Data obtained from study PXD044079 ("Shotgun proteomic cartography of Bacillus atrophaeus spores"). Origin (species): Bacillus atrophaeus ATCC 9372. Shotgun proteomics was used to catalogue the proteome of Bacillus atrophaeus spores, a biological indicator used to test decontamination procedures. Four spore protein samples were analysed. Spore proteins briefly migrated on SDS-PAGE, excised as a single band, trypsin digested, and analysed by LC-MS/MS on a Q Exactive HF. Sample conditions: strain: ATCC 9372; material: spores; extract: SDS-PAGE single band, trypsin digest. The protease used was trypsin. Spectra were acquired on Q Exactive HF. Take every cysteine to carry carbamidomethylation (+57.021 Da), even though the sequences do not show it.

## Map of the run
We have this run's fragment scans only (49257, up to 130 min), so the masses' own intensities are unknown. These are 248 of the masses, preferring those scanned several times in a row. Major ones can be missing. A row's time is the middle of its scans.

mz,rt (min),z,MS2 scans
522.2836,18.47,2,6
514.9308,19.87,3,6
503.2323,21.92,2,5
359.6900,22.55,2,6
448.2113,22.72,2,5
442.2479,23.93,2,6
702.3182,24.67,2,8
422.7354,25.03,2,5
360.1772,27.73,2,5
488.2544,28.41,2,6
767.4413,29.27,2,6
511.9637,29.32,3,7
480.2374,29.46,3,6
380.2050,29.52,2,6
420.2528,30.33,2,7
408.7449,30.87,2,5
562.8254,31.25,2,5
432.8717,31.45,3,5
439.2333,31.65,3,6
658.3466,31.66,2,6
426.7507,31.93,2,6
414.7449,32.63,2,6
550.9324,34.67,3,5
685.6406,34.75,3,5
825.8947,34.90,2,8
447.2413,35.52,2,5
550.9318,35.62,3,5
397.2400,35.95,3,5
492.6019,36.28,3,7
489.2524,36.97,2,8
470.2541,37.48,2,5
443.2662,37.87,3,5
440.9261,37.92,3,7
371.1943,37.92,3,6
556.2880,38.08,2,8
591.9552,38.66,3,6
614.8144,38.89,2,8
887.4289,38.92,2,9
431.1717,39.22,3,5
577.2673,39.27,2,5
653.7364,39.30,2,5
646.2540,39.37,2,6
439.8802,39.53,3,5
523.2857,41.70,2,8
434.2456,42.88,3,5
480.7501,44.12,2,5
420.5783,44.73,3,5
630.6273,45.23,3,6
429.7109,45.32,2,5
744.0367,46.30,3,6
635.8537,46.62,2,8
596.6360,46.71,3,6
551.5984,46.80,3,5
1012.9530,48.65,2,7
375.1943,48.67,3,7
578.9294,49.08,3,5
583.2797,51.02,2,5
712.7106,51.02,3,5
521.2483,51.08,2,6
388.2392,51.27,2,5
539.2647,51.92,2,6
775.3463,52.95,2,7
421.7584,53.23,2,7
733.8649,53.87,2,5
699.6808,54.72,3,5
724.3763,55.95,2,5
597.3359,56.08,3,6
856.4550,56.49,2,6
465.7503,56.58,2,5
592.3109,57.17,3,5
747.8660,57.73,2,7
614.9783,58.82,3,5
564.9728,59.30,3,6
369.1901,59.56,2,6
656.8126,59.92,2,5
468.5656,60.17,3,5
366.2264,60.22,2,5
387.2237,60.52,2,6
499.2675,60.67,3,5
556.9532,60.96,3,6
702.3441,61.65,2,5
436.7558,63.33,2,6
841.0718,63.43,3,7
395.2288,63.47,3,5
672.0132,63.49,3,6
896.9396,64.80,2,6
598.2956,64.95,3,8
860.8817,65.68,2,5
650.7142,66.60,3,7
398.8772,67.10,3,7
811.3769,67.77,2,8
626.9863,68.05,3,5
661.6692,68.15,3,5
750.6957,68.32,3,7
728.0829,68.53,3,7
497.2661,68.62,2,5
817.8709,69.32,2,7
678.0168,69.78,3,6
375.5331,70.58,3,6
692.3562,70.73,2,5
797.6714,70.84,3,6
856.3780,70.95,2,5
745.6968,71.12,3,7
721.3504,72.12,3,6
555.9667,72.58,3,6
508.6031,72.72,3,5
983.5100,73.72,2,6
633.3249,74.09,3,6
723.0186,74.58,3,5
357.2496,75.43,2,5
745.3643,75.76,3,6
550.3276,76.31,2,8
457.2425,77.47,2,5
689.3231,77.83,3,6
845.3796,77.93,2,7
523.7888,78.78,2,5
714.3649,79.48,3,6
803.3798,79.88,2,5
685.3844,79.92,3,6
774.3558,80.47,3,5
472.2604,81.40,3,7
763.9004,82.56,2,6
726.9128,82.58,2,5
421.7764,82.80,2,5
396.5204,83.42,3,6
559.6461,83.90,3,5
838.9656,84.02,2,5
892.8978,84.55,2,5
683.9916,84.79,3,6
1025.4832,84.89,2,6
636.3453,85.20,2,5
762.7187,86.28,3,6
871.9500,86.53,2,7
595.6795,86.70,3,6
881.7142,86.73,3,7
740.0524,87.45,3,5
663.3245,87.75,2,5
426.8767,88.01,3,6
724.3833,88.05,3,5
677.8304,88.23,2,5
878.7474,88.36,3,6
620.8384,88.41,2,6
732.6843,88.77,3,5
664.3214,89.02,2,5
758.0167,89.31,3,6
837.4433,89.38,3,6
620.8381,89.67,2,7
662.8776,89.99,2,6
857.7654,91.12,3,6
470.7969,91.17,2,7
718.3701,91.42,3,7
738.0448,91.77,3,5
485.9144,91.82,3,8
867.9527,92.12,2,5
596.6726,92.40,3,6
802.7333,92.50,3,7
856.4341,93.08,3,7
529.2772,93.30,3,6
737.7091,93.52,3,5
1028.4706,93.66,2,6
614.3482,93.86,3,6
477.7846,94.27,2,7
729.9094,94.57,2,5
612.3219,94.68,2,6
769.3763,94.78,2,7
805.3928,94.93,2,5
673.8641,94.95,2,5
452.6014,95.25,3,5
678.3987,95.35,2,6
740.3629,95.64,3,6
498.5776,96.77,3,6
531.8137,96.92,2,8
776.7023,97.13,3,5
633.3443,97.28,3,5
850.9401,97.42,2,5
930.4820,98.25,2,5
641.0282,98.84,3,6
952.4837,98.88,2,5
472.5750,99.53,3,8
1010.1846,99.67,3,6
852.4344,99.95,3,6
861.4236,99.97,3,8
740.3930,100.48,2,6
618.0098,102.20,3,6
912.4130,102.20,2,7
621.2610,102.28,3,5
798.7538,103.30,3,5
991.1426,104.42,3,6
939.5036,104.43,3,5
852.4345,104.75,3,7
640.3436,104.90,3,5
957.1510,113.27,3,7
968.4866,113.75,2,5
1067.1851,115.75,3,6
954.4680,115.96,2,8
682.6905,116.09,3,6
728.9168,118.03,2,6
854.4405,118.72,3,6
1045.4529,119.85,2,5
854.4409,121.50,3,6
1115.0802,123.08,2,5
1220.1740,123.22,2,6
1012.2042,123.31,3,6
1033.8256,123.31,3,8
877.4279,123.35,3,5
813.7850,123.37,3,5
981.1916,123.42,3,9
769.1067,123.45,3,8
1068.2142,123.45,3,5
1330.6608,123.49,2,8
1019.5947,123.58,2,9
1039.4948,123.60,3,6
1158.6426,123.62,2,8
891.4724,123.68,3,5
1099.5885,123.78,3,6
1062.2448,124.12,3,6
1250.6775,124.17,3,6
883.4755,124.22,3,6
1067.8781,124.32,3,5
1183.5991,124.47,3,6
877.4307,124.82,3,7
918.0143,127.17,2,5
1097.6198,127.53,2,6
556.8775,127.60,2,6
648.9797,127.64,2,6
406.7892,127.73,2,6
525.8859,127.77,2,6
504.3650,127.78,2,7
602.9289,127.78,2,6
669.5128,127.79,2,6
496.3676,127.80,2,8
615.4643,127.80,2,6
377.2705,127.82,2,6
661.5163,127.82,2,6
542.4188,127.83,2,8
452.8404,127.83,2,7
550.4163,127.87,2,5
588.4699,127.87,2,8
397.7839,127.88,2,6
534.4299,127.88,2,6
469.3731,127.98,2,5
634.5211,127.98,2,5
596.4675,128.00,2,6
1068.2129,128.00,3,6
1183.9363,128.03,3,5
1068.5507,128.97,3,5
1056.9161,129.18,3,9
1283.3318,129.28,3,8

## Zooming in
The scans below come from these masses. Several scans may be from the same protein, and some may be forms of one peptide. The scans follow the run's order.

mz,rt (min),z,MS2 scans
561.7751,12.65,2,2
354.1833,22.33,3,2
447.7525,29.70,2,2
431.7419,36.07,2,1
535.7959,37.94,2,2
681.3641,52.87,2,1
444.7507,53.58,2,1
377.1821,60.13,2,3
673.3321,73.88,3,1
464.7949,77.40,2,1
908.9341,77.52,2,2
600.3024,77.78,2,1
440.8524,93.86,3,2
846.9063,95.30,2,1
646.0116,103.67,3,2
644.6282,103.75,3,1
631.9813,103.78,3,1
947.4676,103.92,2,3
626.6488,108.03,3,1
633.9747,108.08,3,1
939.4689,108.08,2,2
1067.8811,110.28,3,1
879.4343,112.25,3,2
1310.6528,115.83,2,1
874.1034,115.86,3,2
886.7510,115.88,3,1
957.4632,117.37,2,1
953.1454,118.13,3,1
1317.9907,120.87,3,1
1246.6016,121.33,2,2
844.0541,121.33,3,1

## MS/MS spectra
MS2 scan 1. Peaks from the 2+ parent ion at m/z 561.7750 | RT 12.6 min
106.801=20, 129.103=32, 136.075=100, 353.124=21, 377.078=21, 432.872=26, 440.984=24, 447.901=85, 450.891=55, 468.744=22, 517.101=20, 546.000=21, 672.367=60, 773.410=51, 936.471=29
Peaks accounted for: 672.37 y6 | 773.41 y7 | 936.47 y8 | 468.74 y8 2+ | 129.10 y1-H2O | 136.08 Y immonium
ID: ADYTGPDKQK
Reliability: fairly high, 90%
Not ruled out: -
Protein: Citrate synthase (BATR1942_12355, A0ABM5LZZ4)

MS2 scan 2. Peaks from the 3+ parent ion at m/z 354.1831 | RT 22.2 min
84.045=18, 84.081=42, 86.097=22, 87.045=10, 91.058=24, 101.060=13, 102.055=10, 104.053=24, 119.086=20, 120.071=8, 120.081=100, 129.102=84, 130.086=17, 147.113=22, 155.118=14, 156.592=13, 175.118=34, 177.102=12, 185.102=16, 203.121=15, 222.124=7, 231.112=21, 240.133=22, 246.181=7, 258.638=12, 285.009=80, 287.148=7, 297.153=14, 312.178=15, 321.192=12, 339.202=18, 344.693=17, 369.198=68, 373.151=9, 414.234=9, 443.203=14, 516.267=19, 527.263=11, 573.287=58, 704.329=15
Peaks accounted for: 175.12 y1 | 312.18 y2 | 156.59 y2 2+ | 369.20 y3 | 185.10 y3 2+ | 516.27 y4 | 258.64 y4 2+ | 573.29 y5 | 287.15 y5 2+ | 704.33 y6 | 240.13 b2-H2O | 339.20 b3-H2O | 527.26 b5-H2O | 102.06 a1 | 84.05 E-H2O immonium | 84.08 K-NH3 immonium | 104.05 M immonium | 120.08 F immonium
ID: EKVMGFGHR
Reliability: high, 99%
Not ruled out: -
Protein: Citrate synthase (BATR1942_12355, A0ABM5LZZ4)

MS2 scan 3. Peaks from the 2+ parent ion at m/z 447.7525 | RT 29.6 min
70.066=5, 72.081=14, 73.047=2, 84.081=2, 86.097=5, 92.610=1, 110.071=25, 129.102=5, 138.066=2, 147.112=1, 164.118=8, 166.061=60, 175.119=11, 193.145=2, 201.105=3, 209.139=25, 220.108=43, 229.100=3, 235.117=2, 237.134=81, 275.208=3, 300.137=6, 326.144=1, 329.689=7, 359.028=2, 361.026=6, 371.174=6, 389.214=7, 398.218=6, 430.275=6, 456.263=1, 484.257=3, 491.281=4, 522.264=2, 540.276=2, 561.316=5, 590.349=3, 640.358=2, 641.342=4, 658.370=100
Peaks accounted for: 175.12 y1 | 430.28 y4 | 561.32 y5 | 658.37 y6 | 329.69 y6 2+ | 398.22 y7 2+ | 237.13 b2 | 641.34 y6-NH3 | 209.14 a2 | 201.11 internal PM-CO | 229.10 internal PM | 235.12 internal HP | 300.14 internal PMA | 371.17 internal PMAA | 484.26 internal PMAAL | 70.07 P immonium | 72.08 V immonium | 86.10 L/I immonium | 110.07 H immonium
ID: VHPMAALR
Reliability: high, 99%
Not ruled out: -
Protein: Citrate synthase (BATR1942_12355, A0ABM5LZZ4)

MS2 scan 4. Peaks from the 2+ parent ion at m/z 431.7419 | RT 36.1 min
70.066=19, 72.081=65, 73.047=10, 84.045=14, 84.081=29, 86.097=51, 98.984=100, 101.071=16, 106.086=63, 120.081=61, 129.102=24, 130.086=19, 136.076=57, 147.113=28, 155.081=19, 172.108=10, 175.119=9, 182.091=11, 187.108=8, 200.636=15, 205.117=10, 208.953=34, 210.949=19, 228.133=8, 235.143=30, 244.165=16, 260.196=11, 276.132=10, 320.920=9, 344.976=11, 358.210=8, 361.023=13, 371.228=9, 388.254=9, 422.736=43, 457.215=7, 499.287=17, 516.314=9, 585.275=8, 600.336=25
Peaks accounted for: 147.11 y1 | 260.20 y2 | 388.25 y3 | 516.31 y4 | 129.10 y1-H2O | 130.09 y1-NH3 | 371.23 y3-NH3 | 499.29 y4-NH3 | 182.09 b2-H2O | 457.22 b4-H2O | 585.28 b5-H2O | 101.07 a1 | 172.11 a2 | 422.74 p-H2O 2+ | 84.05 Q-NH3 immonium | 84.08 K-NH3 immonium | 86.10 L/I immonium | 120.08 F immonium
ID: QAFQQLK
Reliability: high, 99%
Not ruled out: -
Protein: Phosphate acyltransferase (plsX, A0ABM5LW59)

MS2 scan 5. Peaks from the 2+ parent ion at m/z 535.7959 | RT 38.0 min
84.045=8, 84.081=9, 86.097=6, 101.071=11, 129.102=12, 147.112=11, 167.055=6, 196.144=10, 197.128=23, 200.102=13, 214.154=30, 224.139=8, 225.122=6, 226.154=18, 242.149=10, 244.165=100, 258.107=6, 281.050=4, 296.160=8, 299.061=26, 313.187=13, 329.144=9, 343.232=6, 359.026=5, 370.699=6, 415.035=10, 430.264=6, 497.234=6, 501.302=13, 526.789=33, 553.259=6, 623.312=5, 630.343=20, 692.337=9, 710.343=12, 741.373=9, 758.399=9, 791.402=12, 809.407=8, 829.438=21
Peaks accounted for: 147.11 y1 | 244.17 y2 | 343.23 y3 | 430.26 y4 | 501.30 y5 | 630.34 y6 | 758.40 y7 | 829.44 y8 | 242.15 b2 | 313.19 b3 | 129.10 y1-H2O | 226.15 y2-H2O | 741.37 y7-NH3 | 370.70 y7-H2O 2+ | 224.14 b2-H2O | 225.12 b2-NH3 | 296.16 b3-NH3 | 553.26 b5-NH3 | 623.31 b6-H2O | 710.34 b7-H2O | 809.41 b8-H2O | 101.07 a1 | 214.15 a2 | 526.79 p-H2O 2+ | 197.13 internal VP | 200.10 internal AQ | 258.11 internal QE | 329.14 internal AQE | 84.05 E-H2O immonium | 84.08 K-NH3 immonium | 86.10 L/I immonium
ID: QLAQEASVPK
Reliability: high, 99%
Not ruled out: -
Protein: Citrate synthase (BATR1942_12355, A0ABM5LZZ4)

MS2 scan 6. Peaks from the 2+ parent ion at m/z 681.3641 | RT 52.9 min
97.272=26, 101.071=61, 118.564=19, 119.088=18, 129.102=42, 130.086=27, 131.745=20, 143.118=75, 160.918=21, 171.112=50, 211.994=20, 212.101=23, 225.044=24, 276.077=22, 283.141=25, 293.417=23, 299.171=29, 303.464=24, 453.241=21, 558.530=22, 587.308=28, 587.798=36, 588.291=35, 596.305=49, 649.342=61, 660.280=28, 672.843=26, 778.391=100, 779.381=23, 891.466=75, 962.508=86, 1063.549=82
Peaks accounted for: 649.34 y5 | 778.39 y6 | 891.47 y7 | 962.51 y8 | 1063.55 y9 | 596.31 y10 2+ | 171.11 b2 | 299.17 b3 | 129.10 y1-H2O | 130.09 y1-NH3 | 587.31 y10-H2O 2+ | 587.80 y10-NH3 2+ | 453.24 b5-H2O | 143.12 a2 | 672.84 p-NH3 2+ | 101.07 Q immonium
ID: GIQTALEMTNRK
Reliability: high, 99%
Not ruled out: -
Protein: Component of the piezosome (Stressosome) positive regulation of sigma(B) activity in response to salt and heat stress (BATR1942_21075, A0ABM5M4L6)

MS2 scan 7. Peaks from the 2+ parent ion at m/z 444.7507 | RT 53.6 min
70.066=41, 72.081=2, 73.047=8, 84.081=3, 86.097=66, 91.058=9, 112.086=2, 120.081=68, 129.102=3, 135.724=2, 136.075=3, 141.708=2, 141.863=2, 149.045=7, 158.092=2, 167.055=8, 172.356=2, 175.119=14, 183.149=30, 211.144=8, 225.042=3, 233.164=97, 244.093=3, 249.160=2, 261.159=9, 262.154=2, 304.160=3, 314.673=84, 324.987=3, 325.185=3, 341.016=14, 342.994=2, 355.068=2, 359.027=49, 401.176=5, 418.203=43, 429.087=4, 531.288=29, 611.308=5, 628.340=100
Peaks accounted for: 175.12 y1 | 304.16 y2 | 418.20 y3 | 531.29 y4 | 628.34 y5 | 314.67 y5 2+ | 261.16 b2 | 158.09 y1-NH3 | 401.18 y3-NH3 | 611.31 y5-NH3 | 233.16 a2 | 183.15 internal IP-CO | 211.14 internal IP | 244.09 internal NE | 325.19 internal PIN | 70.07 P immonium | 86.10 L/I immonium | 112.09 R-NH3 immonium | 120.08 F immonium
ID: FIPINER
Reliability: high, 99%
Not ruled out: -
Protein: Citrate synthase (BATR1942_12355, A0ABM5LZZ4)

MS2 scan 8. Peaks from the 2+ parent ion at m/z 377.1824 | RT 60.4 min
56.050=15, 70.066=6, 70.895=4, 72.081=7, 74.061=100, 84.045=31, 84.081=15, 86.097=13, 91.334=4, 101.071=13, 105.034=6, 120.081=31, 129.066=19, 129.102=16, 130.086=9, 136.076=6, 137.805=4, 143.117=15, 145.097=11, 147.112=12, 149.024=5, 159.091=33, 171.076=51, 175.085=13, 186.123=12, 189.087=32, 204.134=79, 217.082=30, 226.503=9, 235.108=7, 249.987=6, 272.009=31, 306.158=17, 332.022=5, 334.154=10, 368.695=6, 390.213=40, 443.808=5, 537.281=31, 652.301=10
Peaks accounted for: no ion series assigned
ID: unassigned

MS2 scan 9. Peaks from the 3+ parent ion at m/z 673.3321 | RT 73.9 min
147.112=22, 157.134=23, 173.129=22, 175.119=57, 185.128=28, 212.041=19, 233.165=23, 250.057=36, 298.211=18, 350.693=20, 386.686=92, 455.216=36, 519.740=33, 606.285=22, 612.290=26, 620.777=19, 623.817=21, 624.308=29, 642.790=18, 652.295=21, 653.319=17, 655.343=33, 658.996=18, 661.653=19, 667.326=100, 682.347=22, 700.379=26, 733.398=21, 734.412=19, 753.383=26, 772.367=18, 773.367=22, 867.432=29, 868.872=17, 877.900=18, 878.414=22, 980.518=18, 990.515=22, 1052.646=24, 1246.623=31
Peaks accounted for: 175.12 y1 | 682.35 y6 | 753.38 y7 | 867.43 y8 | 980.52 y9 | 1246.62 y11 | 623.82 y11 2+ | 185.13 b2 | 298.21 b3 | 772.37 b7 | 386.69 b7 2+ | 455.22 b8 2+ | 519.74 b9 2+ | 877.90 b16-H2O 2+ | 878.41 b16-NH3 2+ | 157.13 a2 | 667.33 p-H2O 3+
ID: ALILHADHELNASTFTAR plus a calcium ion in place of two protons (+37.947 Da), site not determined
Reliability: fairly high, 90%
Not ruled out: -
Protein: Citrate synthase (BATR1942_12355, A0ABM5LZZ4)

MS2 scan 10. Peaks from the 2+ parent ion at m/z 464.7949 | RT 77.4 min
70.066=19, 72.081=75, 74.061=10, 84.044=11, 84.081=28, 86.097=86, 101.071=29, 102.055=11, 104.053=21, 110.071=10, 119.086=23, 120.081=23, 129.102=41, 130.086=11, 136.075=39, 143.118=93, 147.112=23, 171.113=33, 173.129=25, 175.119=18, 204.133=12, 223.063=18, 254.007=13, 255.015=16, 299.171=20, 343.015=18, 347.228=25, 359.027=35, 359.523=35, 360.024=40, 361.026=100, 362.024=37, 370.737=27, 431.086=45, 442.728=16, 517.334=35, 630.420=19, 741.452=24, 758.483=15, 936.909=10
Peaks accounted for: 147.11 y1 | 347.23 y3 | 517.33 y5 | 630.42 y6 | 758.48 y7 | 171.11 b2 | 299.17 b3 | 129.10 y1-H2O | 130.09 y1-NH3 | 741.45 y7-NH3 | 370.74 y7-H2O 2+ | 143.12 a2 | 72.08 V immonium | 84.04 Q-NH3 immonium | 84.08 K-NH3 immonium | 86.10 L/I immonium | 101.07 Q immonium
ID: AVQIGLSLK
Reliability: high, 99%
Not ruled out: -
Protein: Component of the piezosome (Stressosome) positive regulation of sigma(B) activity in response to salt and heat stress (BATR1942_21075, A0ABM5M4L6)

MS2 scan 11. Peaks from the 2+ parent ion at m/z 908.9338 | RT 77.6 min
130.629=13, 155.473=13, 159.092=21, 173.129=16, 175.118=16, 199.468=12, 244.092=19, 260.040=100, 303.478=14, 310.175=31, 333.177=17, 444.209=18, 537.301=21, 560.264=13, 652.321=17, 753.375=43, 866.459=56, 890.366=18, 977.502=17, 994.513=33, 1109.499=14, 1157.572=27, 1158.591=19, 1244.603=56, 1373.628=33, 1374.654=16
Peaks accounted for: 310.18 y2 | 537.30 y4 | 652.32 y5 | 753.38 y6 | 866.46 y7 | 994.51 y8 | 1157.57 y9 | 1244.60 y10 | 444.21 b4 | 977.50 y8-NH3 | 173.13 a2 | 244.09 internal DQ
ID: LSDQESYQLTDQVYK
Reliability: high, 99%
Not ruled out: -
Protein: Component of the piezosome (Stressosome) positive regulation of sigma(B) activity in response to salt and heat stress (BATR1942_21075, A0ABM5M4L6)

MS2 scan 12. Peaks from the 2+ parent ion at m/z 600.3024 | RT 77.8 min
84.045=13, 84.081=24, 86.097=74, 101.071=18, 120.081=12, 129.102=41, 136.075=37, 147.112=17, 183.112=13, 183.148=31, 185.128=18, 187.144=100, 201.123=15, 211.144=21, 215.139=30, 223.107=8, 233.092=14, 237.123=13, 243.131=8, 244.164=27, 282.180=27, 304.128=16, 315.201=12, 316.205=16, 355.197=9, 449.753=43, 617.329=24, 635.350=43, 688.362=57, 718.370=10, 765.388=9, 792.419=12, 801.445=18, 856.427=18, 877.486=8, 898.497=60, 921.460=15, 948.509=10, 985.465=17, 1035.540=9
Peaks accounted for: 147.11 y1 | 856.43 y8 | 985.47 y9 | 215.14 b2 | 129.10 y1-H2O | 187.14 a2 | 84.05 E-H2O immonium | 84.08 K-NH3 immonium | 86.10 L/I immonium | 120.08 F immonium
ID: TLEGSAM[Oxidation]SIFK
Reliability: fairly high, 90%
Not ruled out: -
Protein: Phosphate acyltransferase (plsX, A0ABM5LW59)
Likely interfering peptide: LSVPLAGGENIK, charge 2, m/z 599.35; its peaks: 201.12 b2 | 617.33 y6 | 688.36 y7 | 801.45 y8 | 898.50 y9

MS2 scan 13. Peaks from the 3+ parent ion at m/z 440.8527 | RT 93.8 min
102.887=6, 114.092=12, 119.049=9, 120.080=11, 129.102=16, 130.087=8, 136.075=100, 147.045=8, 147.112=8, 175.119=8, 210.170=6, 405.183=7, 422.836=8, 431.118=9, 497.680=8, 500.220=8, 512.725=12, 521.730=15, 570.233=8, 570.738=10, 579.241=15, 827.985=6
Peaks accounted for: no ion series assigned
ID: no reliable match

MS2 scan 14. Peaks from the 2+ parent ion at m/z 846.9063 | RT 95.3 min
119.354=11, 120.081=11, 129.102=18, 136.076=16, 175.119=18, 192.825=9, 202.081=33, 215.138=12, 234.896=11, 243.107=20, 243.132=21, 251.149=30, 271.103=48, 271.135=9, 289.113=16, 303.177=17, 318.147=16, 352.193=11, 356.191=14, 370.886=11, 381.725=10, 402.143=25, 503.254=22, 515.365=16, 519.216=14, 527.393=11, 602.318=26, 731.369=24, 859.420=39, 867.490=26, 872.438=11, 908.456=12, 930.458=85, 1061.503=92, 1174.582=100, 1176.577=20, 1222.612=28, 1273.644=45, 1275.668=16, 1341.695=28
Peaks accounted for: 175.12 y1 | 303.18 y2 | 503.25 y4 | 602.32 y5 | 731.37 y6 | 859.42 y7 | 930.46 y8 | 1061.50 y9 | 1174.58 y10 | 1273.64 y11 | 202.08 b2 | 289.11 b3 | 519.22 b5 | 271.10 b3-H2O | 402.14 b4-H2O | 318.15 internal SMV
ID: NSSMVLMAQEVAEQR
Reliability: high, 99%
Not ruled out: -
Protein: Phosphate acyltransferase (plsX, A0ABM5LW59)

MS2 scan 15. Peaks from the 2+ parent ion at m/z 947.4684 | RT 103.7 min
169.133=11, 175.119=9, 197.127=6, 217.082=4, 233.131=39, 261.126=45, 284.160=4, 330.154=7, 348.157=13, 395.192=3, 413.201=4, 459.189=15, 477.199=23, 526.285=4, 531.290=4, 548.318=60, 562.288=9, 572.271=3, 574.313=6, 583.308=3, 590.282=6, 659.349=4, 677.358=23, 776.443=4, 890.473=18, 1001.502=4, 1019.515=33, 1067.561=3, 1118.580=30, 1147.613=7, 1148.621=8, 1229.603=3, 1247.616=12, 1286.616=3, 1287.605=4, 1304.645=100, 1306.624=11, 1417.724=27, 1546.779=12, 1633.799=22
Peaks accounted for: 175.12 y1 | 548.32 y4 | 677.36 y5 | 890.47 y7 | 1019.52 y8 | 1118.58 y9 | 1247.62 y10 | 1304.65 y11 | 1417.72 y12 | 1546.78 y13 | 1633.80 y14 | 261.13 b2 | 348.16 b3 | 477.20 b4 | 590.28 b5 | 531.29 y4-NH3 | 659.35 y5-H2O | 1001.50 y8-H2O | 1229.60 y10-H2O | 1286.62 y11-H2O | 1287.61 y11-NH3 | 197.13 b2-CH4SO | 284.16 b3-CH4SO | 413.20 b4-CH4SO | 459.19 b4-H2O | 526.29 b5-CH4SO | 572.27 b5-H2O | 583.31 b6-CH4SO | 233.13 a2 | 562.29 a5 | 217.08 internal SE
ID: M[Oxidation]LSEIGEVENVEPYIR
Reliability: high, 99%
Not ruled out: -
Protein: Citrate synthase (BATR1942_12355, A0ABM5LZZ4)

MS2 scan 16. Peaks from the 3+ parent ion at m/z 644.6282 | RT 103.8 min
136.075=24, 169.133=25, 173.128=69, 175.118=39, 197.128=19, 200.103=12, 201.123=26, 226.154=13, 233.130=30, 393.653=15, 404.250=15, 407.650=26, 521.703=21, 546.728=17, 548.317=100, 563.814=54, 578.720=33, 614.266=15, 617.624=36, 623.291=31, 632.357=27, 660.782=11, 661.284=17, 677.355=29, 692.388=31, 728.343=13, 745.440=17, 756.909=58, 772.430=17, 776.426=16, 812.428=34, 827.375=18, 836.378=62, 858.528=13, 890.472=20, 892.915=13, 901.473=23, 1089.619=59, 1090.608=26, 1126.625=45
Compared with scan 15, the neutral mass is about 37.94 Da heavier. The peaks in common include that scan's y1, y4, y5 and y7.
Peaks accounted for: 175.12 y1 | 548.32 y4 | 677.36 y5 | 776.43 y6 | 890.47 y7 | 728.34 y12 2+ | 836.38 y14 2+ | 892.92 y15 2+ | 827.38 y14-H2O 2+ | 197.13 b2-CH4SO | 233.13 a2 | 623.29 p-CH4SO 3+ | 136.08 Y immonium
ID: M[Oxidation]LSEIGEVENVEPYIR + a calcium ion in place of two protons (+37.947 Da) (site open)
Reliability: fairly high, 90%
Not ruled out: -
Protein: Citrate synthase (BATR1942_12355, A0ABM5LZZ4)

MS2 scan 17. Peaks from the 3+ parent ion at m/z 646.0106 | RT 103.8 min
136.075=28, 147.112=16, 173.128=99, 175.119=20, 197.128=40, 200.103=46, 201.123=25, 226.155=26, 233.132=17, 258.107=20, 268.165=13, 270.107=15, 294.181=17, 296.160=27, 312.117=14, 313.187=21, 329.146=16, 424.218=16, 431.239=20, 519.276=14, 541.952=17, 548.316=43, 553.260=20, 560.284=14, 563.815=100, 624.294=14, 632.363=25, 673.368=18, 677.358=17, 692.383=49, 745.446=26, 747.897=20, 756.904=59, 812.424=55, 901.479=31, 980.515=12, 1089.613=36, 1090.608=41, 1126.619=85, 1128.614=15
Peaks accounted for: 147.11 y1 | 294.18 y2 | 431.24 y3 | 560.28 y4 | 673.37 y5 | 901.48 y7 | 1126.62 y9 | 563.82 y9 2+ | 692.38 y12 2+ | 756.90 y13 2+ | 296.16 b3 | 424.22 b4 | 553.26 b5 | 624.29 b6 | 747.90 y13-H2O 2+ | 812.42 y14-NH3 2+ | 197.13 a2 | 268.17 a3 | 200.10 internal AQ | 226.16 internal PK | 258.11 internal QE | 313.19 internal LAQ | 329.15 internal AQE
ID: [Gln->pyro-Glu]-QLAQEASVPKEVIEHFK
Reliability: high, 99%
Not ruled out: -
Protein: Citrate synthase (BATR1942_12355, A0ABM5LZZ4)

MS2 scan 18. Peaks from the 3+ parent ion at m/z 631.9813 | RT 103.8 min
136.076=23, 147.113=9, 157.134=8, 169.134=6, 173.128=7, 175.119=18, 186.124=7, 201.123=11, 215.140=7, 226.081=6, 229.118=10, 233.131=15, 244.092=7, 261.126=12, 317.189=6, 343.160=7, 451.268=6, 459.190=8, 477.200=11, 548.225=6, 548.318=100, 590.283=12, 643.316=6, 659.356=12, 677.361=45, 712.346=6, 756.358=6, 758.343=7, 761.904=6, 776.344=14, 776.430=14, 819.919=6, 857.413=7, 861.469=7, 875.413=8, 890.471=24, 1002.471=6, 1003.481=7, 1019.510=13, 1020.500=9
The same neutral mass as scan 15, at another charge and at about the same time. The peaks in common include that scan's b2, b4, b5, y1, y4, y5, y7 and y8.
Peaks accounted for: 175.12 y1 | 451.27 y3 | 548.32 y4 | 677.36 y5 | 776.43 y6 | 890.47 y7 | 1019.51 y8 | 261.13 b2 | 477.20 b4 | 590.28 b5 | 776.34 b7 | 875.41 b8 | 659.36 y5-H2O | 459.19 b4-H2O | 712.35 b7-CH4SO | 758.34 b7-H2O | 857.41 b8-H2O | 233.13 a2 | 173.13 internal LS-CO | 201.12 internal LS | 226.08 internal EN-H2O | 229.12 internal EV | 244.09 internal EN | 343.16 internal VEN | 136.08 Y immonium
ID: M[Oxidation]LSEIGEVENVEPYIR
Reliability: high, 99%
Not ruled out: -
Protein: Citrate synthase (BATR1942_12355, A0ABM5LZZ4)

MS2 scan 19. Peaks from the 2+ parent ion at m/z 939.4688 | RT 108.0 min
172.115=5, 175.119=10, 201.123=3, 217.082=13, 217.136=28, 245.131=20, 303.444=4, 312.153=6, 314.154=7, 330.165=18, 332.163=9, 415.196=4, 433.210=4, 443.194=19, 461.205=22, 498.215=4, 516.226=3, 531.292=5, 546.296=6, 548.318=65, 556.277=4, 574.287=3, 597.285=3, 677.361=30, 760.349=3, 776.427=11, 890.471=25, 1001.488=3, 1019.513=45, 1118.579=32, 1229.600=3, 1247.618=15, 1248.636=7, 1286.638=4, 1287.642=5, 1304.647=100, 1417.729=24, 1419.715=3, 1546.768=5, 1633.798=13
Against scan 18, the neutral mass is about 16.00 Da lighter. Recurring here: scan 18's y1, y4, y5, y6, y7 and y8. Shifted by that mass: scan 18's b2 to 245.13, b4 to 461.21, b5 to 574.29, b7 to 760.35.
Peaks accounted for: 175.12 y1 | 548.32 y4 | 677.36 y5 | 776.43 y6 | 890.47 y7 | 1019.51 y8 | 1118.58 y9 | 1247.62 y10 | 1304.65 y11 | 1417.73 y12 | 1546.77 y13 | 1633.80 y14 | 245.13 b2 | 332.16 b3 | 461.21 b4 | 574.29 b5 | 760.35 b7 | 531.29 y4-NH3 | 1286.64 y11-H2O | 314.15 b3-H2O | 443.19 b4-H2O | 556.28 b5-H2O | 217.14 a2 | 433.21 a4 | 546.30 a5 | 201.12 internal LS | 217.08 internal SE | 312.15 internal LSE-H2O | 330.17 internal LSE | 1287.64 y11-H2O isotope
ID: MLSEIGEVENVEPYIR
Reliability: high, 99%
Not ruled out: -
Protein: Citrate synthase (BATR1942_12355, A0ABM5LZZ4)

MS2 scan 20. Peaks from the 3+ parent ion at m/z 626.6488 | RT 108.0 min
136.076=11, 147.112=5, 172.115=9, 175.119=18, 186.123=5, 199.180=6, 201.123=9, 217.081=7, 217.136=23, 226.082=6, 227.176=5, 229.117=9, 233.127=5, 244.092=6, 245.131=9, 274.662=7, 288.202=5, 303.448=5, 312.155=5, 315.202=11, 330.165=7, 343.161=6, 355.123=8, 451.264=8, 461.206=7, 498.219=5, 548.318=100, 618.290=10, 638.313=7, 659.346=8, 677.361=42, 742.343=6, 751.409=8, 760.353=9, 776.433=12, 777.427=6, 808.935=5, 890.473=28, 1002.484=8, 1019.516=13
Same neutral mass as scan 19, at another charge and at about the same time. Shared peaks include scan 19's b4, b7, y1, y4, y5, y6, y7 and y8.
Peaks accounted for: 175.12 y1 | 288.20 y2 | 451.26 y3 | 548.32 y4 | 274.66 y4 2+ | 677.36 y5 | 776.43 y6 | 890.47 y7 | 1019.52 y8 | 245.13 b2 | 461.21 b4 | 760.35 b7 | 659.35 y5-H2O | 1002.48 y8-NH3 | 742.34 b7-H2O | 217.14 a2 | 201.12 internal LS | 217.08 internal SE | 226.08 internal EN-H2O | 229.12 internal EV | 244.09 internal EN | 312.16 internal LSE-H2O | 330.17 internal LSE | 343.16 internal VEN | 136.08 Y immonium
ID: MLSEIGEVENVEPYIR
Reliability: high, 99%
Not ruled out: -
Protein: Citrate synthase (BATR1942_12355, A0ABM5LZZ4)

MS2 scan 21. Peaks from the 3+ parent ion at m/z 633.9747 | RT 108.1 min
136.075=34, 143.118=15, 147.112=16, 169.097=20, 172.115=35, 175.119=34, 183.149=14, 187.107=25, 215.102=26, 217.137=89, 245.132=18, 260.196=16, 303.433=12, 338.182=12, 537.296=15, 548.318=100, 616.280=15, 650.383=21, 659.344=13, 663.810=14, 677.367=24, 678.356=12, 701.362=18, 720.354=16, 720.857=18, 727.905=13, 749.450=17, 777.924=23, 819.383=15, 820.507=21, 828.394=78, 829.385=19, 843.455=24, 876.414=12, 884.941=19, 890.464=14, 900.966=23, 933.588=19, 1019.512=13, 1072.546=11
Compared with scan 20, the neutral mass is about 21.98 Da heavier. Shared peaks include scan 20's b2, y1, y4, y5, y7 and y8.
Peaks accounted for: 175.12 y1 | 548.32 y4 | 677.37 y5 | 890.46 y7 | 1019.51 y8 | 663.81 y11 2+ | 720.35 y12 2+ | 828.39 y14 2+ | 884.94 y15 2+ | 245.13 b2 | 659.34 y5-H2O | 819.38 y14-H2O 2+ | 876.41 y15-NH3 2+ | 217.14 a2 | 136.08 Y immonium | 720.86 y12 2+ isotope
ID: MLSEIGEVENVEPYIR with a sodium ion in place of a proton (+21.982 Da); the site is not settled
Reliability: fairly high, 90%
Not ruled out: -
Protein: Citrate synthase (BATR1942_12355, A0ABM5LZZ4)

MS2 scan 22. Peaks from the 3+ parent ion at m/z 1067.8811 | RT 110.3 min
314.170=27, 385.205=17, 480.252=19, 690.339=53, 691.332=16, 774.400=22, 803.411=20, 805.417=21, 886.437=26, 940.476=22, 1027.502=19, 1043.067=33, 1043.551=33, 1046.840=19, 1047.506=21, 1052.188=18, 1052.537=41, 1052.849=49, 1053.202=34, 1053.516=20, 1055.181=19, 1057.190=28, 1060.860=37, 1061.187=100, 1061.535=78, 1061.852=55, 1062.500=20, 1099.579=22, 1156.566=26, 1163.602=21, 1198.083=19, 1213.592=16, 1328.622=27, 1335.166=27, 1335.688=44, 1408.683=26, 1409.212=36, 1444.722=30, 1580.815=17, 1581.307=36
Peaks accounted for: 690.34 y6 | 803.41 y7 | 940.48 y8 | 1027.50 y9 | 1156.57 y10 | 886.44 y16 2+ | 1099.58 y20 2+ | 1163.60 y21 2+ | 1335.17 y24 2+ | 1408.68 y25 2+ | 314.17 b3 | 385.21 b4 | 1061.54 p-H2O 3+ | 1061.85 p-NH3 3+
ID: AIEAFDDLQITLVGDKTTIESHLPTTSER with an M+1 precursor
Reliability: fairly high, 85%
Not ruled out: -
Protein: Phosphate acyltransferase (plsX, A0ABM5LW59)

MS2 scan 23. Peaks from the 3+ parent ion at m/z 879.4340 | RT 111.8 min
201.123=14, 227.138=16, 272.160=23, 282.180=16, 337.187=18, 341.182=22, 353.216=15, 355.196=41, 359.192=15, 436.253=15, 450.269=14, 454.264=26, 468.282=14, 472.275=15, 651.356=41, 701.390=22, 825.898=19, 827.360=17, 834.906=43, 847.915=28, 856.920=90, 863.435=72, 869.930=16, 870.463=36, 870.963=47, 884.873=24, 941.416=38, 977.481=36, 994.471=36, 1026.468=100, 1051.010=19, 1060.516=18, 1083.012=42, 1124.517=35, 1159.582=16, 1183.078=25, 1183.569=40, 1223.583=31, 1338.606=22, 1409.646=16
Peaks accounted for: 651.36 y5 | 863.44 y7 | 977.48 y8 | 1124.52 y9 | 1223.58 y10 | 1338.61 y11 | 1409.65 y12 | 827.36 y14 2+ | 884.87 y15 2+ | 941.42 y16 2+ | 1026.47 y18 2+ | 1083.01 y19 2+ | 1183.08 y21 2+ | 272.16 b3 | 359.19 b4 | 472.28 b5 | 1060.52 y9-CH4SO | 1159.58 y10-CH4SO | 994.47 y18-CH4SO 2+ | 1051.01 y19-CH4SO 2+ | 341.18 b4-H2O | 454.26 b5-H2O | 201.12 internal SL
ID: TAVSLLGLLDDEADVM[Oxidation]NPDANYRK
Reliability: high, 98%
Not ruled out: -
Protein: Citrate synthase (BATR1942_12355, A0ABM5LZZ4)

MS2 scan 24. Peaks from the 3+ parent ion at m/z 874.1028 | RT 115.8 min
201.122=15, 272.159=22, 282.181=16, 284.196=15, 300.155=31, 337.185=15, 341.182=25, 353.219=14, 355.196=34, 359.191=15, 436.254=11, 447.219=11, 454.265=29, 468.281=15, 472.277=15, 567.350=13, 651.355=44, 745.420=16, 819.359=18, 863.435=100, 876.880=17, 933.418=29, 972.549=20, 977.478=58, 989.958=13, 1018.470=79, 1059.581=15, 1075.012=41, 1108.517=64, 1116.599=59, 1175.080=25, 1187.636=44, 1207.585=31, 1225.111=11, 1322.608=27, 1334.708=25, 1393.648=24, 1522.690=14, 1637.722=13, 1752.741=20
Against scan 23, this peptide measures about 15.99 Da lighter. Recurring here: that scan's b3, b4, b5, y5, y7 and y8. Moved by the same mass, divided by the ion's charge: scan 23's y9 to 1108.52, y10 to 1207.59, y11 to 1322.61, y12 to 1393.65, y14 2+ to 819.36.
Peaks accounted for: 651.36 y5 | 863.44 y7 | 977.48 y8 | 1108.52 y9 | 1207.59 y10 | 1322.61 y11 | 1393.65 y12 | 1522.69 y13 | 1637.72 y14 | 819.36 y14 2+ | 1752.74 y15 | 876.88 y15 2+ | 933.42 y16 2+ | 989.96 y17 2+ | 1018.47 y18 2+ | 1075.01 y19 2+ | 1175.08 y21 2+ | 272.16 b3 | 359.19 b4 | 472.28 b5 | 341.18 b4-H2O | 454.27 b5-H2O | 567.35 b6-H2O | 201.12 internal SL | 284.20 internal LLG
ID: TAVSLLGLLDDEADVMNPDANYRK
Reliability: high, 98%
Not ruled out: -
Protein: Citrate synthase (BATR1942_12355, A0ABM5LZZ4)

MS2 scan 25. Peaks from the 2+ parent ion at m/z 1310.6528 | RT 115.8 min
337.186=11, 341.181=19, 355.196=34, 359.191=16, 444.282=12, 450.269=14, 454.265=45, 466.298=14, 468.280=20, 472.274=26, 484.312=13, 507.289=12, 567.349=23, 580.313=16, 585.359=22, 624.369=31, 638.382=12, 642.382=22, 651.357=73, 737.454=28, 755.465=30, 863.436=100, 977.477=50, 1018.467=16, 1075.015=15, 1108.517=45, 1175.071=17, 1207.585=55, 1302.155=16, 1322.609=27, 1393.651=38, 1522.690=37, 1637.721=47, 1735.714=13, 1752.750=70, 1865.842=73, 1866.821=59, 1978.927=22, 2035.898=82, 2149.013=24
The same neutral mass as scan 24, at another charge and at about the same time. Recurring here: scan 24's y11, y12, y13, y14, y15, y18 2+, y19 2+ and y21 2+.
Peaks accounted for: 580.31 y4 | 651.36 y5 | 863.44 y7 | 977.48 y8 | 1108.52 y9 | 1207.59 y10 | 1322.61 y11 | 1393.65 y12 | 1522.69 y13 | 1637.72 y14 | 1752.75 y15 | 1865.84 y16 | 1978.93 y17 | 1018.47 y18 2+ | 2149.01 y19 | 1075.02 y19 2+ | 1175.07 y21 2+ | 359.19 b4 | 472.27 b5 | 585.36 b6 | 642.38 b7 | 755.47 b8 | 1735.71 y15-NH3 | 341.18 b4-H2O | 454.27 b5-H2O | 567.35 b6-H2O | 624.37 b7-H2O | 737.45 b8-H2O | 444.28 a5
ID: TAVSLLGLLDDEADVMNPDANYRK
Reliability: high, 99%
Not ruled out: -
Protein: Citrate synthase (BATR1942_12355, A0ABM5LZZ4)

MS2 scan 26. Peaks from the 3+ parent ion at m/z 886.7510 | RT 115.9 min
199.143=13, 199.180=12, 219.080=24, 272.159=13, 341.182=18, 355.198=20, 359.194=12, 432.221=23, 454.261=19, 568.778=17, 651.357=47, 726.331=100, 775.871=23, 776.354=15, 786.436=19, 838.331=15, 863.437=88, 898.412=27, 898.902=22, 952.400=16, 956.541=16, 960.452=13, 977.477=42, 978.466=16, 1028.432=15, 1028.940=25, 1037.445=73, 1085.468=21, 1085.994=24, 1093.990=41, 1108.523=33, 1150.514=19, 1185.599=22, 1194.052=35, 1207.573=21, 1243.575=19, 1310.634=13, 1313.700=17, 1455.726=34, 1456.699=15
Compared with scan 25, the neutral mass is about 37.94 Da heavier. Shared peaks include scan 25's b4, y5, y7, y8, y9 and y10. Shifted by that mass, divided by the ion's charge: that scan's y18 2+ to 1037.45, y19 2+ to 1093.99, y21 2+ to 1194.05.
Peaks accounted for: 651.36 y5 | 863.44 y7 | 432.22 y7 2+ | 977.48 y8 | 1108.52 y9 | 1207.57 y10 | 838.33 y14 2+ | 952.40 y16 2+ | 1037.45 y18 2+ | 1093.99 y19 2+ | 1150.51 y20 2+ | 1194.05 y21 2+ | 1243.58 y22 2+ | 272.16 b3 | 359.19 b4 | 960.45 y8-NH3 | 1028.43 y18-H2O 2+ | 1028.94 y18-NH3 2+ | 1085.47 y19-NH3 2+ | 341.18 b4-H2O | 454.26 b5-H2O
ID: TAVSLLGLLDDEADVMNPDANYRK plus a calcium ion in place of two protons (+37.947 Da), site not determined
Reliability: fairly high, 90%
Not ruled out: -
Protein: Citrate synthase (BATR1942_12355, A0ABM5LZZ4)

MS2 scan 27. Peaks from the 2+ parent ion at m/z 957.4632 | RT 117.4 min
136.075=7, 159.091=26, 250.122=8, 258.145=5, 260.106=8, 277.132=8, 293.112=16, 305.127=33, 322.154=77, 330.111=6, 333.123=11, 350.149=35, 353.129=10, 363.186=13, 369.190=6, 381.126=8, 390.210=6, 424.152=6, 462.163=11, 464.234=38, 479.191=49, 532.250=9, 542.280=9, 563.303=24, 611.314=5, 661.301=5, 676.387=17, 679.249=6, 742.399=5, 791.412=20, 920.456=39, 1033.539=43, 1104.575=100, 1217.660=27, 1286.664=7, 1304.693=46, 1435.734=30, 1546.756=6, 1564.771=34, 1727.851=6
Peaks accounted for: 363.19 y3 | 464.23 y4 | 563.30 y5 | 676.39 y6 | 791.41 y7 | 920.46 y8 | 1033.54 y9 | 1104.58 y10 | 1217.66 y11 | 1304.69 y12 | 1435.73 y13 | 1564.77 y14 | 1727.85 y15 | 350.15 b2 | 479.19 b3 | 258.15 y2-H2O | 1546.76 y14-H2O | 679.25 b5-H2O | 322.15 a2 | 293.11 internal YE | 424.15 internal YEM | 136.08 Y immonium | 159.09 W immonium
ID: WYEMSIAIEDIVTSEK
Reliability: high, 99%
Not ruled out: -
Protein: Citrate synthase (BATR1942_12355, A0ABM5LZZ4)

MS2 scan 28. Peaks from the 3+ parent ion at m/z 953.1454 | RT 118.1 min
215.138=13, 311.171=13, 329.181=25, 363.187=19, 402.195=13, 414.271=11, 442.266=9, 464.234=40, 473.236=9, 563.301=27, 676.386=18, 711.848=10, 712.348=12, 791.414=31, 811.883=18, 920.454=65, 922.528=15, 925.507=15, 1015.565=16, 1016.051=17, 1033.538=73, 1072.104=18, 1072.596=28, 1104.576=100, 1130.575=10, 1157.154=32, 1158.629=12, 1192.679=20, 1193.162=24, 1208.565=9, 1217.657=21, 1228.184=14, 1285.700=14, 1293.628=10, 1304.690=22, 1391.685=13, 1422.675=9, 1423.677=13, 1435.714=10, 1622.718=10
Against scan 27, this peptide measures about 943.50 Da heavier. Recurring here: that scan's y5, y6, y7, y8, y9, y10, y11 and y12. Moved by the same mass: scan 27's b3 to 1422.68 (b12 here).
Peaks accounted for: 363.19 y3 | 464.23 y4 | 563.30 y5 | 676.39 y6 | 791.41 y7 | 920.45 y8 | 1033.54 y9 | 1104.58 y10 | 1217.66 y11 | 1304.69 y12 | 1208.57 y21 2+ | 215.14 b2 | 329.18 b3 | 442.27 b4 | 1130.58 b10 | 1422.68 b12 | 711.85 b12 2+ | 311.17 b3-H2O | 712.35 b7-NH3 | 811.88 b14-H2O 2+ | 414.27 a4 | 402.20 internal GESK | 1423.68 b12 isotope
ID: LTNLTGESKWYEMSIAIEDIVTSEK
Reliability: high, 99%
Not ruled out: -
Protein: Citrate synthase (BATR1942_12355, A0ABM5LZZ4)

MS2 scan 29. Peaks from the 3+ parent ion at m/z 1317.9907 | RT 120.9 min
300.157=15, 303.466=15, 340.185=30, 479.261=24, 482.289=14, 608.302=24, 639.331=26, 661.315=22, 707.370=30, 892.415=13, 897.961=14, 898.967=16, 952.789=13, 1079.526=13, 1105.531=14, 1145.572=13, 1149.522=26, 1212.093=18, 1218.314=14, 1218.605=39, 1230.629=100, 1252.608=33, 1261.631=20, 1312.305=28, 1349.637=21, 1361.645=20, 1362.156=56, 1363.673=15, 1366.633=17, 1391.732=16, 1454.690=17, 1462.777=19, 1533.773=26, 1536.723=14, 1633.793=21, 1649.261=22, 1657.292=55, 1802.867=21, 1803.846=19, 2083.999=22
Peaks accounted for: 479.26 y4 | 608.30 y5 | 707.37 y6 | 1230.63 y11 | 1079.53 y19 2+ | 1657.29 y30 2+ | 300.16 b3 | 639.33 b6 | 1391.73 b13 | 1462.78 b14 | 897.96 b17 2+ | 1361.65 b25 2+ | 1261.63 b12-NH3 | 1312.31 p-NH3 3+ | 340.19 internal LEP | 1362.16 b25 2+ isotope
ID: GLEPIEPKEDLGIAANFLYTLNGEDPSPIEVEAFNK and a sodium ion in place of a proton (+21.982 Da), position not fixed by the fragments
Reliability: low, 40%
Not ruled out: -
Protein: Citrate synthase (BATR1942_12355, A0ABM5LZZ4), if the peptide is right

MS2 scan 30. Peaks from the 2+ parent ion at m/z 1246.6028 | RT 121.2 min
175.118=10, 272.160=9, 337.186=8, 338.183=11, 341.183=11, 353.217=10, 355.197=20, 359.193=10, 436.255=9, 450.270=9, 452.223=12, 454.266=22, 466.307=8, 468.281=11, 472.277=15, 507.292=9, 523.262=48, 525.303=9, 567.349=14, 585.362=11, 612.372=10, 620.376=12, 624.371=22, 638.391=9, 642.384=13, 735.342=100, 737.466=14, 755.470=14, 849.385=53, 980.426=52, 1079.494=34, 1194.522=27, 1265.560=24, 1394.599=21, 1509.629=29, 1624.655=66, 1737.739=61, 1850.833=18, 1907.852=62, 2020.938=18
Relative to scan 24, this peptide measures about 128.10 Da lighter. The peaks in common include scan 24's b3, b4 and b5. Shifted by that mass: scan 24's y5 to 523.26 (y4 here), y7 to 735.34 (y6 here), y8 to 849.39 (y7 here), y9 to 980.43 (y8 here), y10 to 1079.49 (y9 here).
Peaks accounted for: 175.12 y1 | 338.18 y2 | 452.22 y3 | 523.26 y4 | 735.34 y6 | 849.39 y7 | 980.43 y8 | 1079.49 y9 | 1194.52 y10 | 1265.56 y11 | 1394.60 y12 | 1509.63 y13 | 1624.66 y14 | 1737.74 y15 | 1850.83 y16 | 1907.85 y17 | 2020.94 y18 | 272.16 b3 | 359.19 b4 | 472.28 b5 | 585.36 b6 | 642.38 b7 | 755.47 b8 | 341.18 b4-H2O | 454.27 b5-H2O | 567.35 b6-H2O | 624.37 b7-H2O
ID: TAVSLLGLLDDEADVMNPDANYR
Reliability: high, 99%
Not ruled out: -
Protein: Citrate synthase (BATR1942_12355, A0ABM5LZZ4)

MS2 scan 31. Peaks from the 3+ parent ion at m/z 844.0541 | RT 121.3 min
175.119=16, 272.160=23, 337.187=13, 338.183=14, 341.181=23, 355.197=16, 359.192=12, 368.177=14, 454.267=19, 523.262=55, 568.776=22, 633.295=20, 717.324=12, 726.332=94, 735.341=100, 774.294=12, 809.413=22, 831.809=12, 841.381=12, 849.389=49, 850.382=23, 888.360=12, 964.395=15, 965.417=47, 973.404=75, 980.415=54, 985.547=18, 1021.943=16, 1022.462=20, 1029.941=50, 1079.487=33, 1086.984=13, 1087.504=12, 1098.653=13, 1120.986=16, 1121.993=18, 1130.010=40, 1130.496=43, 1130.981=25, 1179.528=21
Relative to scan 30, this peptide measures about 37.95 Da heavier. The peaks in common include that scan's b4, y1, y2, y4, y6, y7, y8 and y9.
Peaks accounted for: 175.12 y1 | 338.18 y2 | 523.26 y4 | 735.34 y6 | 368.18 y6 2+ | 849.39 y7 | 980.42 y8 | 1079.49 y9 | 633.30 y11 2+ | 774.29 y13 2+ | 831.81 y14 2+ | 888.36 y15 2+ | 973.40 y17 2+ | 1029.94 y18 2+ | 1130.01 y20 2+ | 1179.53 y21 2+ | 272.16 b3 | 359.19 b4 | 717.32 y6-H2O | 964.40 y17-H2O 2+ | 1120.99 y20-H2O 2+ | 341.18 b4-H2O | 454.27 b5-H2O
ID: TAVSLLGLLDDEADVMNPDANYR with a calcium ion in place of two protons (+37.947 Da) (unlocalised)
Reliability: fairly high, 90%
Not ruled out: -
Protein: Citrate synthase (BATR1942_12355, A0ABM5LZZ4)

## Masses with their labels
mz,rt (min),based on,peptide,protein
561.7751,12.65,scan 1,ADYTGPDKQK,Citrate synthase (A0ABM5LZZ4)
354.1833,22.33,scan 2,EKVMGFGHR,Citrate synthase (A0ABM5LZZ4)
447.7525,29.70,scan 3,VHPMAALR,Citrate synthase (A0ABM5LZZ4)
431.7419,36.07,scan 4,QAFQQLK,plsX
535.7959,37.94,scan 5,QLAQEASVPK,Citrate synthase (A0ABM5LZZ4)
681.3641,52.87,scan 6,GIQTALEMTNRK,Component of the piezosome (Stressosome) positive regulation of sigma(B) activity in response to salt and heat stress (A0ABM5M4L6)
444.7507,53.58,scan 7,FIPINER,Citrate synthase (A0ABM5LZZ4)
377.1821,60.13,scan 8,not assigned,-
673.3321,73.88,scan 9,"ALILHADHELNASTFTAR and a calcium ion in place of two protons (+37.947 Da), position not fixed by the fragments",Citrate synthase (A0ABM5LZZ4)
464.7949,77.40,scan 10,AVQIGLSLK,Component of the piezosome (Stressosome) positive regulation of sigma(B) activity in response to salt and heat stress (A0ABM5M4L6)
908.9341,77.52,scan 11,LSDQESYQLTDQVYK,Component of the piezosome (Stressosome) positive regulation of sigma(B) activity in response to salt and heat stress (A0ABM5M4L6)
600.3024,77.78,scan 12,TLEGSAM[Oxidation]SIFK,plsX
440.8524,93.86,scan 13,not assigned,-
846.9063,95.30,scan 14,NSSMVLMAQEVAEQR,plsX
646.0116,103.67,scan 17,[Gln->pyro-Glu]-QLAQEASVPKEVIEHFK,Citrate synthase (A0ABM5LZZ4)
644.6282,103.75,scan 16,"M[Oxidation]LSEIGEVENVEPYIR and a calcium ion in place of two protons (+37.947 Da), position not fixed by the fragments",Citrate synthase (A0ABM5LZZ4)
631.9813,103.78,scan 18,M[Oxidation]LSEIGEVENVEPYIR,Citrate synthase (A0ABM5LZZ4)
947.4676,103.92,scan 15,M[Oxidation]LSEIGEVENVEPYIR,Citrate synthase (A0ABM5LZZ4)
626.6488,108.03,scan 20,MLSEIGEVENVEPYIR,Citrate synthase (A0ABM5LZZ4)
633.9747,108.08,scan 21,"MLSEIGEVENVEPYIR and a sodium ion in place of a proton (+21.982 Da), position not fixed by the fragments",Citrate synthase (A0ABM5LZZ4)
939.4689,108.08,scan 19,MLSEIGEVENVEPYIR,Citrate synthase (A0ABM5LZZ4)
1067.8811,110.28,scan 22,AIEAFDDLQITLVGDKTTIESHLPTTSER with an M+1 precursor,plsX
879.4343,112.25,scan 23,TAVSLLGLLDDEADVM[Oxidation]NPDANYRK,Citrate synthase (A0ABM5LZZ4)
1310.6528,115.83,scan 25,TAVSLLGLLDDEADVMNPDANYRK,Citrate synthase (A0ABM5LZZ4)
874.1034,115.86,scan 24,TAVSLLGLLDDEADVMNPDANYRK,Citrate synthase (A0ABM5LZZ4)
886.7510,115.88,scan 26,"TAVSLLGLLDDEADVMNPDANYRK and a calcium ion in place of two protons (+37.947 Da), position not fixed by the fragments",Citrate synthase (A0ABM5LZZ4)
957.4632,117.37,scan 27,WYEMSIAIEDIVTSEK,Citrate synthase (A0ABM5LZZ4)
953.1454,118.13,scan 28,LTNLTGESKWYEMSIAIEDIVTSEK,Citrate synthase (A0ABM5LZZ4)
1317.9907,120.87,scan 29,GLEPIEPKEDLGIAANFLYTLNGEDPSPIEVEAFNK with a sodium ion in place of a proton (+21.982 Da) (unlocalised) (only a guess),"Citrate synthase (A0ABM5LZZ4), if the peptide is right"
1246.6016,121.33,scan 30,TAVSLLGLLDDEADVMNPDANYR,Citrate synthase (A0ABM5LZZ4)
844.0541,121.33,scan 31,"TAVSLLGLLDDEADVMNPDANYR and a calcium ion in place of two protons (+37.947 Da), position not fixed by the fragments",Citrate synthase (A0ABM5LZZ4)

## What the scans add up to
- Scans 1, 2, 3, 5, 7, 9, 15, 16, 17, 18, 19, 20, 21, 23, 24, 25, 26, 27, 28, 30 and 31: 12 peptides of Citrate synthase (BATR1942_12355, A0ABM5LZZ4). These scans cover residues 65-81, 88-119, 176-193, 228-243, 250-258, 277-301 and 355-371 of its 372 residues. Scan 29 may belong here too.
- Scans 4, 12, 14 and 22: 4 peptides of Phosphate acyltransferase (plsX, A0ABM5LW59). These scans cover residues 24-52, 77-91, 191-197 and 233-243 of its 332 residues.
- Scans 6, 10 and 11: 3 peptides of Component of the piezosome (Stressosome) positive regulation of sigma(B) activity in response to salt and heat stress (BATR1942_21075, A0ABM5M4L6). These scans cover residues 28-42, 72-80 and 255-266 of its 272 residues.